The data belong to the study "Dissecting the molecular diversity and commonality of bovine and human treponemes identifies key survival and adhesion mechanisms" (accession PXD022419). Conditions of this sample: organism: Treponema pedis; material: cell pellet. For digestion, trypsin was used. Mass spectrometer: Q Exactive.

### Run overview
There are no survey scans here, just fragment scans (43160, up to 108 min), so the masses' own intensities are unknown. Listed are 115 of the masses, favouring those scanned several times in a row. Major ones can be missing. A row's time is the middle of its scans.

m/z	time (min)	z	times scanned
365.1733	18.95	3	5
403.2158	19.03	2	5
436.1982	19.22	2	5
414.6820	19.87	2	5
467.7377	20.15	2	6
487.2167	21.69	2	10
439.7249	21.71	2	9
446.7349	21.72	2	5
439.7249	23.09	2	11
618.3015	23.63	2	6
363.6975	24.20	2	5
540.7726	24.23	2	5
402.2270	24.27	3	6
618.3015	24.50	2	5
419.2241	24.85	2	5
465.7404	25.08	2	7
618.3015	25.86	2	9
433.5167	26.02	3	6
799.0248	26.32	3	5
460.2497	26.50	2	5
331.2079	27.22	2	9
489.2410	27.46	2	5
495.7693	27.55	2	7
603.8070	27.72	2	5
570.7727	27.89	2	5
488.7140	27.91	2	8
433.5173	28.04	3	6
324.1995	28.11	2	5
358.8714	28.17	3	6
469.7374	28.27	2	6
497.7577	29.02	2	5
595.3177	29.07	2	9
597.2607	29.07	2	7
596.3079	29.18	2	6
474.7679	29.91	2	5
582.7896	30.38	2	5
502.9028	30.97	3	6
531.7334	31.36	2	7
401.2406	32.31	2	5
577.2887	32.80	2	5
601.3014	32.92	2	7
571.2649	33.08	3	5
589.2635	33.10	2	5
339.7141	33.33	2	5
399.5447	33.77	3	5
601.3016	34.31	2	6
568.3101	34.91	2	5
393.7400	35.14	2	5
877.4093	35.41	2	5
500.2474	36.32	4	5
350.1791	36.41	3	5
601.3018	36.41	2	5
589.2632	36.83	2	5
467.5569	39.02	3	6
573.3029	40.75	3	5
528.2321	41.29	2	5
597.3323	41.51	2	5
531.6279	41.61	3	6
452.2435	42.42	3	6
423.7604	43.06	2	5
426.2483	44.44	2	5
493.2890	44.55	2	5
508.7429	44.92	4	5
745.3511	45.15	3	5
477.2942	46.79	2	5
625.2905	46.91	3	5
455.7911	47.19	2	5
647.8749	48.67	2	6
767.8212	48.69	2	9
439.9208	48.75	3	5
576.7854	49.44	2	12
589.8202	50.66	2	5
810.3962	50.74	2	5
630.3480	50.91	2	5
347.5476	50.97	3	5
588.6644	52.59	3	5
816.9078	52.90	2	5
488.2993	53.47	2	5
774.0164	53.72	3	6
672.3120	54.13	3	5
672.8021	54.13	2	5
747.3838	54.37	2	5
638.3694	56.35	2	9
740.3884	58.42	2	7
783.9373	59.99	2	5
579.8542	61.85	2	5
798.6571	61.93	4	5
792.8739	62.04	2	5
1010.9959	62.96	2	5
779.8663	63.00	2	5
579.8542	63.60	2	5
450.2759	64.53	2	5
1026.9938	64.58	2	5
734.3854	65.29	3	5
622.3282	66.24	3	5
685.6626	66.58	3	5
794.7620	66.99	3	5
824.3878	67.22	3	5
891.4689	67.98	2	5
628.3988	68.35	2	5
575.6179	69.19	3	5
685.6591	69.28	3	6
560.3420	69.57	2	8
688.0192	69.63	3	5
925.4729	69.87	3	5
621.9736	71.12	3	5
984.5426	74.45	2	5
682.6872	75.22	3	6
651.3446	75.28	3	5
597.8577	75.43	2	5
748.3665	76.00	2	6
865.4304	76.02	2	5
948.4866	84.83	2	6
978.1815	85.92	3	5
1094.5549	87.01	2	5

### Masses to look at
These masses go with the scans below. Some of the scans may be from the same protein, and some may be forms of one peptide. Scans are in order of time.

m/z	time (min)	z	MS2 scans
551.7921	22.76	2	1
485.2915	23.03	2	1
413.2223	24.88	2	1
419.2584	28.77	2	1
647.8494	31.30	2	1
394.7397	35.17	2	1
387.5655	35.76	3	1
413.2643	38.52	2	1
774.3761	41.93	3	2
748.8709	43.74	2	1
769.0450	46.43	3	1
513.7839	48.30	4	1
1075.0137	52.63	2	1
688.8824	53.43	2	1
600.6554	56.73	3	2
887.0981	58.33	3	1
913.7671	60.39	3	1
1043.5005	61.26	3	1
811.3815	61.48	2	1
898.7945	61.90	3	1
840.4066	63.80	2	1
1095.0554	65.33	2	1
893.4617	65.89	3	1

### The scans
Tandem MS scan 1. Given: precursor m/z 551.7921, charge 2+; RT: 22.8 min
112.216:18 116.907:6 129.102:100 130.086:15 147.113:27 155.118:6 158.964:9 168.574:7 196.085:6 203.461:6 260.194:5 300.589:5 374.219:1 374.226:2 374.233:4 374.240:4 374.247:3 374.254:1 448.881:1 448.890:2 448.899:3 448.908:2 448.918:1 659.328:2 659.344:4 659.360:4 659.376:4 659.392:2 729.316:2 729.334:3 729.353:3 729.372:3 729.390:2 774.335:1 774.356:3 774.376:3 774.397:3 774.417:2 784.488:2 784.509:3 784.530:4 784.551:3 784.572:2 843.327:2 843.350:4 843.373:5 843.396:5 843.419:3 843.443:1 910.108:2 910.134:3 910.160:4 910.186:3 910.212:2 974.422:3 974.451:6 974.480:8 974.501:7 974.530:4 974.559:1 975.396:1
Sequence: KAEDLGDNIK
Estimated confidence: 99%
Source protein: Aspartate ammonia-lyase (aspA, S6A927, Treponema pedis)
Peak assignments:
y1	147.113
y2	260.194
y3	374.240
y6	659.376
y7	774.397
y9	974.480
b7	729.334
b8	843.373
y1-18	129.102
y1-17	130.086

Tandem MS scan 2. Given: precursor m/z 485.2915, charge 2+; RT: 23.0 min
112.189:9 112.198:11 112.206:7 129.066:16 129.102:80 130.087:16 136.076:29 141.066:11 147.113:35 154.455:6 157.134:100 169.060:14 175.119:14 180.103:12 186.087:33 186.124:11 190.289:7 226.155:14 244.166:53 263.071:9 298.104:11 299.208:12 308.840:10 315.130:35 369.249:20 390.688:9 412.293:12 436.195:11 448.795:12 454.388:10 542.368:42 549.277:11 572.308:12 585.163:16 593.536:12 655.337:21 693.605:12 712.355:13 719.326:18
Sequence: ANEILGKPK
Estimated confidence: 90%
Source protein: Aspartate ammonia-lyase (aspA, S6A927, Treponema pedis)
Peak assignments:
y1	147.113
y2	244.166
y5	542.368
b2	186.087
b3	315.130
y1-18	129.102
y1-17	130.087
y2-18	226.155
b2-17	169.060
b3-17	298.104
internal-LGK	299.208
internal-ILGK	412.293

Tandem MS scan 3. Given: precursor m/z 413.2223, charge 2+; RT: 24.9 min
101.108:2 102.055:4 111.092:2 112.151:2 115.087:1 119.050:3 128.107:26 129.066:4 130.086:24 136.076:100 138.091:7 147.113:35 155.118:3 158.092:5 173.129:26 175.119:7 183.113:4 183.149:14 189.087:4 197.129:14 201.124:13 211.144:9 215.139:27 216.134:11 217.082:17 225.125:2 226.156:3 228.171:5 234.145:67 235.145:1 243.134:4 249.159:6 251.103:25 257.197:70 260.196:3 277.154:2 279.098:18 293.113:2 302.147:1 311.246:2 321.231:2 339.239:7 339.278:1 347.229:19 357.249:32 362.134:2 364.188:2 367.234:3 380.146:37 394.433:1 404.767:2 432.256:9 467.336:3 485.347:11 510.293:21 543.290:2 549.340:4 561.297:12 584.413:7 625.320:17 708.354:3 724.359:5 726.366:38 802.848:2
Sequence: VTDYLSK
Estimated confidence: 99%
Source protein: Aspartate ammonia-lyase (aspA, S6A927, Treponema pedis)
Peak assignments:
y1	147.113
y2	234.145
y3	347.229
y4	510.293
y5	625.320
y6	726.366
b2	201.124
y1-17	130.086
y2-18	216.134
y6-18	708.354
b2-18	183.113
a2	173.129
internal-TD-28	189.087
internal-TD	217.082
internal-YL-28	249.159
internal-DY-28	251.103
internal-YL	277.154
internal-DY	279.098
internal-TDY-18	362.134
internal-YLS	364.188
internal-TDY	380.146
immonium K	101.108
immonium Y	136.076

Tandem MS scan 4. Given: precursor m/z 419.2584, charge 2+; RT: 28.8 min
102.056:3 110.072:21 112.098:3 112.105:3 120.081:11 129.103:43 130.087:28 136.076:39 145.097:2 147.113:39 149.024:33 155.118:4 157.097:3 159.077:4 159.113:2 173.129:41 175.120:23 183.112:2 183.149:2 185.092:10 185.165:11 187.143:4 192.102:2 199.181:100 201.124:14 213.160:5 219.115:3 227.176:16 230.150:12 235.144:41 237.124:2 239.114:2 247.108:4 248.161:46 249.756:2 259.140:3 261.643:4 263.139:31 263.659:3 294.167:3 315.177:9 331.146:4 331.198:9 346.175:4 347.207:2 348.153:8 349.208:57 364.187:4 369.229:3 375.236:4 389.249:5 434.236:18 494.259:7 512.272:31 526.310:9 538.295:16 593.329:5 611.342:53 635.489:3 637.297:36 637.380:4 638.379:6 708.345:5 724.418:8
Sequence: LIVYTTK
Estimated confidence: 99%
Source protein: Thiamine ABC transporter thiamine-binding protein (TPE_0301, S5ZJR9, Treponema pedis)
Peak assignments:
y1	147.113
y2	248.161
y3	349.208
y4	512.272
y5	611.342
y6	724.418
b2	227.176
y1-18	129.103
y1-17	130.087
y2-18	230.150
y3-18	331.198
y4-18	494.259
y5-18	593.329
a2	199.181
internal-IV-28	185.165
internal-IV	213.160
internal-VY-28	235.144
internal-VY	263.139
internal-VYT-18	346.175
internal-VYT	364.187
immonium Y	136.076

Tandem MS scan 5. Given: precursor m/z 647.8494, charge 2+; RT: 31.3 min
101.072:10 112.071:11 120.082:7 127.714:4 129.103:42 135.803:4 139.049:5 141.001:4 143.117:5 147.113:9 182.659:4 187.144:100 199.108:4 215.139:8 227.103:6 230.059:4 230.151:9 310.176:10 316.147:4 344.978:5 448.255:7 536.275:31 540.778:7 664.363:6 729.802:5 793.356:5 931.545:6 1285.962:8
Sequence: TLSDLTKPEYK
Estimated confidence: 80%
Source protein: Thiamine ABC transporter thiamine-binding protein (TPE_0301, S5ZJR9, Treponema pedis), if the peptide is right
Peak assignments:
y1	147.113
y2	310.176
y4	536.275
y5	664.363
y9^2	540.778
b2	215.139
y1-18	129.103
a2	187.144
internal-PE-28	199.108
internal-PE	227.103
internal-TK	230.151

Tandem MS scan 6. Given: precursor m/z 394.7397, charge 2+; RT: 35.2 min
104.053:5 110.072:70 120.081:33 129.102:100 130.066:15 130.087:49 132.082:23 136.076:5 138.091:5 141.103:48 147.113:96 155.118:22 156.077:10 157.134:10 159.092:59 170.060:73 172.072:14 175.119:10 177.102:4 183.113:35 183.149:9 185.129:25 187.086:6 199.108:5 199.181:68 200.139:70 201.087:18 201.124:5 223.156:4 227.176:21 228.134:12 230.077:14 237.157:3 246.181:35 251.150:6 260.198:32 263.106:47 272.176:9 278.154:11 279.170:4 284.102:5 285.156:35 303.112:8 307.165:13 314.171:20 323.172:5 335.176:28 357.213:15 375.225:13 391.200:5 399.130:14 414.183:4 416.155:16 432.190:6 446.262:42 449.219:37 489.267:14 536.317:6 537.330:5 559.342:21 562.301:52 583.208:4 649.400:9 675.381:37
Sequence: LLINGMK
Estimated confidence: 99%
Source protein: Aspartate ammonia-lyase (aspA, S6A927, Treponema pedis)
Peak assignments:
y1	147.113
y2	278.154
y3	335.176
y4	449.219
y5	562.301
y6	675.381
b2	227.176
y1-18	129.102
y1-17	130.087
y4-17	432.190
a2	199.181
internal-ING	285.156
internal-NGM	303.112
immonium M	104.053

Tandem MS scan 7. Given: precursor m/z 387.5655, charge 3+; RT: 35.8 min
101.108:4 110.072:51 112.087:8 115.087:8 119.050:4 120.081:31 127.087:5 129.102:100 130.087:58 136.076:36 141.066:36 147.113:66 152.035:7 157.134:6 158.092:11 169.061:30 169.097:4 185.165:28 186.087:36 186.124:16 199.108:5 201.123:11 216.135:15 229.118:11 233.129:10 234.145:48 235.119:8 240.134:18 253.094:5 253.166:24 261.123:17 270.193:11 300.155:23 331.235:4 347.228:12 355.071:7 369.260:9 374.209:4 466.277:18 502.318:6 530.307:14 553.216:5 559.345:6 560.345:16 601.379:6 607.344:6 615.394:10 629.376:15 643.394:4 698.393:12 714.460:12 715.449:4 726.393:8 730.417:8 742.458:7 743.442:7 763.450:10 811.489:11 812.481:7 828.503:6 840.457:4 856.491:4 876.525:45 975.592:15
Sequence: ANVLRPYLSK
Estimated confidence: 99%
Source protein: Thiamine ABC transporter thiamine-binding protein (TPE_0301, S5ZJR9, Treponema pedis)
Peak assignments:
y1	147.113
y2	234.145
y3	347.228
y5	607.344
y6	763.450
y7	876.525
y8	975.592
b2	186.087
y1-18	129.102
y1-17	130.087
y2-18	216.135
b2-17	169.061
a2	158.092
internal-VLR	369.260
internal-PYL	374.209
internal-LRPY	530.307
immonium K	101.108
immonium R-17	112.087
immonium Y	136.076

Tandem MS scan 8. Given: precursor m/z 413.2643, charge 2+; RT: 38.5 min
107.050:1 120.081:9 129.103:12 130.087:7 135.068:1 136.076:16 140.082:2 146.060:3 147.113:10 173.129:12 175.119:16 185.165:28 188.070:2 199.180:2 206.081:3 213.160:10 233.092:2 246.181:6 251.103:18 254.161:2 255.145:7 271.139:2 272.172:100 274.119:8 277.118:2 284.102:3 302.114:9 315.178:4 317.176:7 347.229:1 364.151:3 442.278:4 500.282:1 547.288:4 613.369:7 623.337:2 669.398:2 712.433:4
Sequence: IVILDPR
Estimated confidence: 99%
Source protein: Thiamine ABC transporter thiamine-binding protein (TPE_0301, S5ZJR9, Treponema pedis)
Peak assignments:
y1	175.119
y2	272.172
y4	500.282
y5	613.369
y6	712.433
b2	213.160
y2-18	254.161
y2-17	255.145
a2	185.165

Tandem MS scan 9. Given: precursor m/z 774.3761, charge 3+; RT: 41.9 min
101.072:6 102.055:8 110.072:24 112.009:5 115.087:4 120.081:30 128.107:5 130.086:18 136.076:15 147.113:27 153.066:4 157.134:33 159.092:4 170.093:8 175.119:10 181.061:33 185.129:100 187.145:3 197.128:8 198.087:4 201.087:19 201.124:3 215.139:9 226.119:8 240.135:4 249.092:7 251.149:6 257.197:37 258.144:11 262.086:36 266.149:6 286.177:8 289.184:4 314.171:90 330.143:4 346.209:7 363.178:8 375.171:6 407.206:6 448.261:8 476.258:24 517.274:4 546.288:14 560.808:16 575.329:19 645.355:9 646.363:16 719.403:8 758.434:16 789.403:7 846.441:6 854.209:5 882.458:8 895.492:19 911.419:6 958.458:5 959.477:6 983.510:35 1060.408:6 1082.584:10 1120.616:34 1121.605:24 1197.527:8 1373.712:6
Sequence: NM[+15.9949]IAATNDTSGFVTYSSELKR
Estimated confidence: 90%
Source protein: Aspartate ammonia-lyase (aspA, S6A927, Treponema pedis)
Peak assignments:
y1	175.119
y6	719.403
y7	882.458
y8	983.510
y9	1082.584
y12	1373.712
b2	262.086
b3	375.171
b2-64	198.087
immonium E	102.055
immonium F	120.081
immonium Y	136.076
Further peaks fit a co-eluting peptide: LAEIPQHLVAEAQK, charge 2, m/z 773.93; its peaks: y1 147.113, b2 185.129, b3 314.171, y3 346.209, y5 546.288, y6 645.355, y10 1120.616

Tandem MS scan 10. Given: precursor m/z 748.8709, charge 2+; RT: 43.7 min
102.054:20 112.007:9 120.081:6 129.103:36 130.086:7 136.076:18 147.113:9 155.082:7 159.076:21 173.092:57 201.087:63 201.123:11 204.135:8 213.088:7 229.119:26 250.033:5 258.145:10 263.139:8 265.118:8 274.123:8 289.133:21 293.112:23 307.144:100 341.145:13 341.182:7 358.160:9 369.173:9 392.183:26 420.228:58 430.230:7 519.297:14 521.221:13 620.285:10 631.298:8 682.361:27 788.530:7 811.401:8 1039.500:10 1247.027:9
Sequence: AETGVEVEYVIC[+57.0215]K
Estimated confidence: 99%
Source protein: Thiamine ABC transporter thiamine-binding protein (TPE_0301, S5ZJR9, Treponema pedis)
Peak assignments:
y1	147.113
y2	307.144
y3	420.228
y4	519.297
y5	682.361
y6	811.401
b2	201.087
y1-18	129.103
y1-17	130.086
y2-18	289.133
b4-18	341.145
a2	173.092
internal-TG	159.076
internal-VE-28	201.123
internal-VE	229.119
internal-TGV	258.145
internal-YV	263.139
internal-EY-28	265.118
internal-IC[+57.0215]	274.123
internal-EY	293.112
internal-EVE	358.160
internal-VEY	392.183
internal-EVEY	521.221
immonium E	102.054
immonium Y	136.076

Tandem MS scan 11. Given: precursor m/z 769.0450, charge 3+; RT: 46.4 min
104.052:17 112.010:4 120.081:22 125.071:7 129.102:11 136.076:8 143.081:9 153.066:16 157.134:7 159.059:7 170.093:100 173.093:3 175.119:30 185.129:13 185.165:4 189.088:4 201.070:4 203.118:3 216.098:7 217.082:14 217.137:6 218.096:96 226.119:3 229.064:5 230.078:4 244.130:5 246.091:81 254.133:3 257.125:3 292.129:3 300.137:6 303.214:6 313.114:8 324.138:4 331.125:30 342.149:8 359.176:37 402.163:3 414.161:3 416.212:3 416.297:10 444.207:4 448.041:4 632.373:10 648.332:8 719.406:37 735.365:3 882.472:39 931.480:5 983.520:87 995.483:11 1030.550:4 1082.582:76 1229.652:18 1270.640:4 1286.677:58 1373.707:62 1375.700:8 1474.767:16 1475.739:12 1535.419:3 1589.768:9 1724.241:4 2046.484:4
Relative to scan 9, this peptide measures about 15.99 Da lighter. Shared peaks include that scan's y1, y6, y7, y8, y9 and y12. Moved by the same mass: that scan's b2 to 246.091, b3 to 359.176.
Sequence: NMIAATNDTSGFVTYSSELKR
Estimated confidence: 99%
Source protein: Aspartate ammonia-lyase (aspA, S6A927, Treponema pedis)
Peak assignments:
y1	175.119
y2	303.214
y3	416.297
y5	632.373
y6	719.406
y7	882.472
y8	983.520
y9	1082.582
y10	1229.652
y11	1286.677
y12	1373.707
y13	1474.767
y14	1589.768
b2	246.091
b3	359.176
b2-17	229.064
b3-17	342.149
a2	218.096
internal-AA	143.081
internal-IA-28	157.134
internal-AT	173.093
internal-IA	185.129
internal-TS	189.088
internal-TN	216.098
internal-AAT-18	226.119
internal-ND	230.078
internal-AAT	244.130
internal-SGF	292.129
internal-ATND	402.163
immonium M	104.052
immonium F	120.081
immonium Y	136.076
Further peaks fit a co-eluting peptide: SENLVLM[+15.9949]SPEQFK, charge 2, m/z 769.38; its peaks: b2 217.082, b3 331.125, b4 444.207, y5 648.332, y6 735.365, y8 995.483

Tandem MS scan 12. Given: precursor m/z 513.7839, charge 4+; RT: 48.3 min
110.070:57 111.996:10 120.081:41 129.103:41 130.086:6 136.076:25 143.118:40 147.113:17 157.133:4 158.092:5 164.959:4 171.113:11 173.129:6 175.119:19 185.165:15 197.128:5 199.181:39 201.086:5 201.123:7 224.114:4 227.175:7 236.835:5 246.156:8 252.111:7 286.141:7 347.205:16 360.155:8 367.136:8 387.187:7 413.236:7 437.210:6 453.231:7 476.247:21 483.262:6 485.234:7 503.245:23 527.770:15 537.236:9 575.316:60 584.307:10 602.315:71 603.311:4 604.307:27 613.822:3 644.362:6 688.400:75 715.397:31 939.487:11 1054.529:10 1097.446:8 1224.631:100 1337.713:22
Sequence: KSTADVLIGIDNHLVETAR
Estimated confidence: 99%
Source protein: Thiamine ABC transporter thiamine-binding protein (TPE_0301, S5ZJR9, Treponema pedis)
Peak assignments:
y1	175.119
y2	246.156
y3	347.205
y4	476.247
y5	575.316
y6	688.400
y7^2	413.236
y9	1054.529
y9^2	527.770
y10^2	584.307
y11	1224.631
y12	1337.713
b5	503.245
b6	602.315
b7	715.397
y1-17	158.092
y11-17^2	604.307
b5-18	485.234
internal-IG-28	143.118
internal-IG	171.113
internal-LI-28	199.181
internal-NH-28	224.114
internal-LI	227.175
internal-NH	252.111
internal-ADV	286.141
internal-DNH	367.136
internal-TADV	387.187
immonium H	110.070

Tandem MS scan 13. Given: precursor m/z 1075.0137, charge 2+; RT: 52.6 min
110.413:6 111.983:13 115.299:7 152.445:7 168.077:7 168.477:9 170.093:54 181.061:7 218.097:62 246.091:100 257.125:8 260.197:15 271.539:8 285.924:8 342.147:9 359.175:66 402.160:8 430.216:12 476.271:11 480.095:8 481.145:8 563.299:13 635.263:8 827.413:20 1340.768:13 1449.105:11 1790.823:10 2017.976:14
Against scan 11, the neutral mass is about 156.10 Da lighter. Shared peaks include scan 11's b2 and b3. Moved by the same mass: scan 11's y3 to 260.197 (y2 here), y5 to 476.271 (y4 here), y6 to 563.299 (y5 here), y8 to 827.413 (y7 here).
Sequence: NMIAATNDTSGFVTYSSELK
Estimated confidence: 90%
Source protein: Aspartate ammonia-lyase (aspA, S6A927, Treponema pedis)
Peak assignments:
y2	260.197
y4	476.271
y5	563.299
y7	827.413
y17	1790.823
b2	246.091
b3	359.175
b4	430.216
y19-17	2017.976
b3-17	342.147
a2	218.097
internal-ATND	402.160

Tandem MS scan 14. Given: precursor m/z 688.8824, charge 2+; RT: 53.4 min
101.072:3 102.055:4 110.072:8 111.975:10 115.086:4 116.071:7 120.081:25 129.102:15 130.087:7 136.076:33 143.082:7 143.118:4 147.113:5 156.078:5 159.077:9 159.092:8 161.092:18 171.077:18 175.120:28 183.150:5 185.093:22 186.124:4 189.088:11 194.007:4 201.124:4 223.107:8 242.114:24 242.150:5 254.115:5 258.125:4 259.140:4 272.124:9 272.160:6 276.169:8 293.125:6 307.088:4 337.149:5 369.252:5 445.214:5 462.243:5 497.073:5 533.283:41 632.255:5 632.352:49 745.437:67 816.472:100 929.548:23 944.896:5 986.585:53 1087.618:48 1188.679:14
Sequence: TSTTGLALVAWTR
Estimated confidence: 99%
Source protein: Thiamine ABC transporter thiamine-binding protein (TPE_0301, S5ZJR9, Treponema pedis)
Peak assignments:
y1	175.120
y2	276.169
y3	462.243
y4	533.283
y5	632.352
y6	745.437
y7	816.472
y8	929.548
y9	986.585
y10	1087.618
y11	1188.679
b2	189.088
y2-17	259.140
y3-17	445.214
b2-18	171.077
b3-18	272.124
a2	161.092
internal-TG	159.077
internal-GLA	242.150
internal-AW	258.125
internal-TGL	272.160
immonium W	159.092

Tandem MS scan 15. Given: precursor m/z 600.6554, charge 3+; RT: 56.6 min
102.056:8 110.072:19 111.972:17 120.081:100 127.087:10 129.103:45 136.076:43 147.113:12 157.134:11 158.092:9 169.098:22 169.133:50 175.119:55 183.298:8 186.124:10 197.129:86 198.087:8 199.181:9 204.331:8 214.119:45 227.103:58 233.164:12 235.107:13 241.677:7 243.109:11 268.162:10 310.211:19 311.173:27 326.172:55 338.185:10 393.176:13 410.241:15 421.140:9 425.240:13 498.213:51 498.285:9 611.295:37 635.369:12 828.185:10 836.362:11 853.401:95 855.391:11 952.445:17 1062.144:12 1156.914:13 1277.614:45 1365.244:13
Sequence: VNPVIPEVVNQIC[+57.0215]YR
Estimated confidence: 99%
Source protein: Aspartate ammonia-lyase (aspA, S6A927, Treponema pedis)
Peak assignments:
y1	175.119
y2	338.185
y3	498.213
y4	611.295
y6	853.401
y10	1277.614
b2	214.119
b3	311.173
b4	410.241
y1-17	158.092
y6-17	836.362
a2	186.124
internal-PVI	310.211
internal-PEV	326.172
internal-PEVV	425.240
immonium E	102.056
immonium Y	136.076

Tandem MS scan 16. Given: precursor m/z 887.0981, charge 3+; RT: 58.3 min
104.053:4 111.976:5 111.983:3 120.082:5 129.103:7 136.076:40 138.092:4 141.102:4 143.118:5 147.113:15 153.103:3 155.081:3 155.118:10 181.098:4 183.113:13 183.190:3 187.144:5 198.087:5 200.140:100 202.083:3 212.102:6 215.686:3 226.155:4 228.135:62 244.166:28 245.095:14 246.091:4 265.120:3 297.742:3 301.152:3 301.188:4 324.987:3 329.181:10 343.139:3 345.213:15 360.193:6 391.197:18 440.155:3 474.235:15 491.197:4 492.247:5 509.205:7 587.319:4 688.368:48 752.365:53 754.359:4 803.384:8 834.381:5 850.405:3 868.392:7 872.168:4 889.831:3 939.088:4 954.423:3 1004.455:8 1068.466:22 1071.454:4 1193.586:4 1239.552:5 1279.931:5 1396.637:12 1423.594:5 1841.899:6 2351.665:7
Sequence: NLYTINMGATAIGTGINSDPM[+15.9949]YTPK
Estimated confidence: 90%
Source protein: Aspartate ammonia-lyase (aspA, S6A927, Treponema pedis)
Peak assignments:
y1	147.113
y2	244.166
y3	345.213
y6	752.365
y8	954.423
y9	1068.466
y13	1396.637
b2	228.135
b3	391.197
b4	492.247
b7	850.405
y1-18	129.103
y2-18	226.155
y6-64	688.368
b4-18	474.235
b5-18	587.319
a2	200.140
internal-NS	202.083
internal-PM[+15.9949]	245.095
internal-NM	246.091
internal-YT	265.120
internal-GATA	301.152
internal-TIN	329.181
internal-PM[+15.9949]YT	509.205
immonium M	104.053
immonium Y	136.076

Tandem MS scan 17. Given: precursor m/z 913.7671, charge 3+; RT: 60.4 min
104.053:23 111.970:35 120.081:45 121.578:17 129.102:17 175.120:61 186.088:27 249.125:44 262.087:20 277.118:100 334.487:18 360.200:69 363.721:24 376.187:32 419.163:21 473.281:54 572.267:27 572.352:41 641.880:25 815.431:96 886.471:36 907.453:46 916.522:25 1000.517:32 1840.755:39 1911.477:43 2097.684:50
Sequence: EFVVDMIQGGAGTSTNMNANEVIANR via the M+1 peak
Estimated confidence: 50%
Close rivals: EFVVDMIQGGAGTSTN[+0.9840]MNANEVIANR (confidence 30%); EFVVDMIQ[+0.9840]GGAGTSTNMNANEVIANR (confidence 10%)
Source protein: Aspartate ammonia-lyase (aspA, S6A927, Treponema pedis)
Peak assignments (top candidate):
y1	175.120
y3	360.200
y4	473.281
y5	572.352
y7	815.431
y8	886.471
y9	1000.517
b2	277.118
b3	376.187
b5-18	572.267
a2	249.125
internal-QG	186.088
immonium M	104.053
immonium F	120.081

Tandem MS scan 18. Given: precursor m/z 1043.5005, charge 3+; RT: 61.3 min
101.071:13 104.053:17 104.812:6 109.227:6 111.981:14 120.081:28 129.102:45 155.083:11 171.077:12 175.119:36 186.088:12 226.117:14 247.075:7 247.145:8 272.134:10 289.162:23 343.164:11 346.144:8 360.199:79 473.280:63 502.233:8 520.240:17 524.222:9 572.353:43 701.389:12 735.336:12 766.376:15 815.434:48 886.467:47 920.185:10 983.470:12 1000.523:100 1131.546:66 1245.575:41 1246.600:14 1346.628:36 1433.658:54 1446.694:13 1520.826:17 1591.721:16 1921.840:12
Sequence: FDKEFVVDMIQGGAGTSTNMNANEVIANR
Estimated confidence: 99%
Source protein: Aspartate ammonia-lyase (aspA, S6A927, Treponema pedis)
Peak assignments:
y1	175.119
y2	289.162
y3	360.199
y4	473.280
y5	572.353
y6	701.389
y7	815.434
y8	886.467
y9	1000.523
y10	1131.546
y12	1346.628
y13	1433.658
y15	1591.721
b4	520.240
b6	766.376
y2-17	272.134
b4-18	502.233
internal-QG	186.088
internal-DM	247.075
internal-FV	247.145
internal-VDM	346.144
immonium Q	101.071
immonium M	104.053
immonium F	120.081

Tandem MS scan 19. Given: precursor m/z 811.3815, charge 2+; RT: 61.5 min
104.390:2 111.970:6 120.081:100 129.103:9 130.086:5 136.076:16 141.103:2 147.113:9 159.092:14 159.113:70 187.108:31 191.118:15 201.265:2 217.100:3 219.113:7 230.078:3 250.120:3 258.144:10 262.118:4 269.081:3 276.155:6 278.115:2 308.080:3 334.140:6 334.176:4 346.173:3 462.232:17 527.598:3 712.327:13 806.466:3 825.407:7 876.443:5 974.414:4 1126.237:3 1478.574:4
Sequence: SVFADNYLSYWEK
Estimated confidence: 99%
Source protein: Thiamine ABC transporter thiamine-binding protein (TPE_0301, S5ZJR9, Treponema pedis)
Peak assignments:
y1	147.113
y2	276.155
y3	462.232
y5	712.327
y6	825.407
b2	187.108
b3	334.176
y1-18	129.103
y1-17	130.086
y2-18	258.144
a2	159.113
internal-FA-28	191.118
internal-FA	219.113
internal-DN	230.078
internal-NY-28	250.120
internal-NY	278.115
internal-FAD	334.140
immonium F	120.081
immonium Y	136.076
immonium W	159.092

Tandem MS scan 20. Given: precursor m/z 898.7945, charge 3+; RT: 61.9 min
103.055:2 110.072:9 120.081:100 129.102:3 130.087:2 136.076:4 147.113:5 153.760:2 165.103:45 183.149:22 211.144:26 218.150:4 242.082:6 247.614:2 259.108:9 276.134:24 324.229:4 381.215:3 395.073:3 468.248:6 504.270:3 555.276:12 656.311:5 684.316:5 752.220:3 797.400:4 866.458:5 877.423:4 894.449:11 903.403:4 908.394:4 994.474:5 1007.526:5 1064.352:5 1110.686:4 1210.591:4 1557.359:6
Sequence: FQPLIFNDGHIIQIEGM[+15.9949]GISSYAK
Estimated confidence: 90%
Source protein: Thiamine ABC transporter thiamine-binding protein (TPE_0301, S5ZJR9, Treponema pedis)
Peak assignments:
y1	147.113
y2	218.150
y3	381.215
y4	468.248
y5	555.276
b2	276.134
y1-18	129.102
y1-17	130.087
b2-17	259.108
internal-PL-28	183.149
internal-PL	211.144
internal-PLI	324.229
immonium H	110.072
immonium F	120.081
immonium Y	136.076

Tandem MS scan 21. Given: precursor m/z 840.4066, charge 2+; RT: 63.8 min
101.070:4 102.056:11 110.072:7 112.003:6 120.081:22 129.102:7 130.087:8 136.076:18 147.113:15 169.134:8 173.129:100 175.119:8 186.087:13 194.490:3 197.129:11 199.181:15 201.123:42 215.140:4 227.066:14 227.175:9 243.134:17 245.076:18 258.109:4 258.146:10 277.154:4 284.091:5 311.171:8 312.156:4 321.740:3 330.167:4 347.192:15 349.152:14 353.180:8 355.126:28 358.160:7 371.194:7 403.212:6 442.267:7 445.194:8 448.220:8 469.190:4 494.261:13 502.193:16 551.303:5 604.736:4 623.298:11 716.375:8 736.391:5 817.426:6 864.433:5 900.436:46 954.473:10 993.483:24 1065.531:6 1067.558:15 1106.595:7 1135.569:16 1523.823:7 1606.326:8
Sequence: SLEDEIEQIEFAEK
Estimated confidence: 99%
Source protein: Aspartate ammonia-lyase (aspA, S6A927, Treponema pedis)
Peak assignments:
y1	147.113
y3	347.192
y4	494.261
y5	623.298
y6	736.391
y7	864.433
y8	993.483
y9	1106.595
b2	201.123
b3	330.167
b4	445.194
y1-18	129.102
y1-17	130.087
y2-18	258.146
b3-18	312.156
a2	173.129
internal-LE-28	215.140
internal-ED-18	227.066
internal-LE	243.134
internal-ED	245.076
internal-EQ	258.109
internal-IEQ-18	353.180
internal-LED	358.160
internal-IEQ	371.194
immonium Q	101.070
immonium E	102.056
immonium F	120.081

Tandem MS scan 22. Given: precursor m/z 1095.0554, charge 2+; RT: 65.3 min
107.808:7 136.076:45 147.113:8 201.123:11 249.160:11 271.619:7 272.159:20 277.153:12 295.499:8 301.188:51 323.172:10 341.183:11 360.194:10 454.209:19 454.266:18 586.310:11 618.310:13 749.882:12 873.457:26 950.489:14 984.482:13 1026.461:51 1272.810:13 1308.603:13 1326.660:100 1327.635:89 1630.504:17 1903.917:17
Sequence: TGLYDISLPPMQPGSSIMPGK
Estimated confidence: 90%
Source protein: Aspartate ammonia-lyase (aspA, S6A927, Treponema pedis)
Peak assignments:
y1	147.113
y3	301.188
y9	873.457
y13	1326.660
b3	272.159
y10-17	984.482
internal-IS	201.123
internal-LY-28	249.160
internal-LY	277.153
immonium Y	136.076

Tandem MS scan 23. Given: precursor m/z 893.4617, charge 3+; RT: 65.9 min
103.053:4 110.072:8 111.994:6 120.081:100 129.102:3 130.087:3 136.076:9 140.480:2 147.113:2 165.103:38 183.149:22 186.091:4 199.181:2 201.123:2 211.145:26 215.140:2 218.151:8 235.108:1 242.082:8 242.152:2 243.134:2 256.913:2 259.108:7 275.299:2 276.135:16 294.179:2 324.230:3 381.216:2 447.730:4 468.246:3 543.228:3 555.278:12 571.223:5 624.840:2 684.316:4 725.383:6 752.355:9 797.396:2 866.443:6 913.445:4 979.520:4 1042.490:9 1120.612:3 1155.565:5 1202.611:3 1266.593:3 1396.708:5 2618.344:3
Compared with scan 20, this peptide measures about 16.00 Da lighter. Shared peaks include scan 20's b2, y1, y2, y3, y4 and y5.
Sequence: FQPLIFNDGHIIQIEGMGISSYAK
Estimated confidence: 90%
Source protein: Thiamine ABC transporter thiamine-binding protein (TPE_0301, S5ZJR9, Treponema pedis)
Peak assignments:
y1	147.113
y2	218.151
y3	381.216
y4	468.246
y5	555.278
y7	725.383
y9	913.445
y10	1042.490
y11	1155.565
y13	1396.708
b2	276.135
y1-18	129.102
y1-17	130.087
y2-17	201.123
y12-17	1266.593
b2-17	259.108
internal-PL-28	183.149
internal-PL	211.145
internal-IE-28	215.140
internal-YA	235.108
internal-IQ	242.152
internal-IE	243.134
internal-PLI	324.230
immonium H	110.072
immonium F	120.081
immonium Y	136.076

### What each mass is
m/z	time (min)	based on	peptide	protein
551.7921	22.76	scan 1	KAEDLGDNIK	aspA
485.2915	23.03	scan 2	ANEILGKPK	aspA
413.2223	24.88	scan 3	VTDYLSK	aspA
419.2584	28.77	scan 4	LIVYTTK	Thiamine ABC transporter thiamine-binding protein (S5ZJR9)
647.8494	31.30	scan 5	TLSDLTKPEYK (uncertain)	Thiamine ABC transporter thiamine-binding protein (S5ZJR9), if the peptide is right
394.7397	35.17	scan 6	LLINGMK	aspA
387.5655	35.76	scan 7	ANVLRPYLSK	Thiamine ABC transporter thiamine-binding protein (S5ZJR9)
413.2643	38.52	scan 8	IVILDPR	Thiamine ABC transporter thiamine-binding protein (S5ZJR9)
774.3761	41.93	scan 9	NM[+15.9949]IAATNDTSGFVTYSSELKR	aspA
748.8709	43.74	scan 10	AETGVEVEYVIC[+57.0215]K	Thiamine ABC transporter thiamine-binding protein (S5ZJR9)
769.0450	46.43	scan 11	NMIAATNDTSGFVTYSSELKR	aspA
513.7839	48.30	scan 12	KSTADVLIGIDNHLVETAR	Thiamine ABC transporter thiamine-binding protein (S5ZJR9)
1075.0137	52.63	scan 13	NMIAATNDTSGFVTYSSELK	aspA
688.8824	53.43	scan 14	TSTTGLALVAWTR	Thiamine ABC transporter thiamine-binding protein (S5ZJR9)
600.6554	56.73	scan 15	VNPVIPEVVNQIC[+57.0215]YR	aspA
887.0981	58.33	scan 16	NLYTINMGATAIGTGINSDPM[+15.9949]YTPK	aspA
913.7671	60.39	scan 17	EFVVDMIQGGAGTSTNMNANEVIANR via the M+1 peak (uncertain)	aspA
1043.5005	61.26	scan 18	FDKEFVVDMIQGGAGTSTNMNANEVIANR	aspA
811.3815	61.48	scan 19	SVFADNYLSYWEK	Thiamine ABC transporter thiamine-binding protein (S5ZJR9)
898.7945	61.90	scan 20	FQPLIFNDGHIIQIEGM[+15.9949]GISSYAK	Thiamine ABC transporter thiamine-binding protein (S5ZJR9)
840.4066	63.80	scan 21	SLEDEIEQIEFAEK	aspA
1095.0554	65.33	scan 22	TGLYDISLPPMQPGSSIMPGK	aspA
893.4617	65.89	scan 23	FQPLIFNDGHIIQIEGMGISSYAK	Thiamine ABC transporter thiamine-binding protein (S5ZJR9)

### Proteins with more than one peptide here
- Scans 1, 2, 3, 6, 9, 11, 13, 15, 16, 17, 18, 21 and 22: 12 peptides of Aspartate ammonia-lyase (aspA, S6A927, Treponema pedis). These scans cover residues 74-111, 162-171, 195-240, 251-271, 292-327 and 363-369 of its 454 residues.
- Scans 4, 7, 8, 10, 12, 14, 19, 20 and 23: 8 peptides of Thiamine ABC transporter thiamine-binding protein (TPE_0301, S5ZJR9, Treponema pedis). These scans cover residues 36-42, 60-72, 85-103, 105-114, 167-199 and 245-268 of its 338 residues. Scan 5 may belong here too.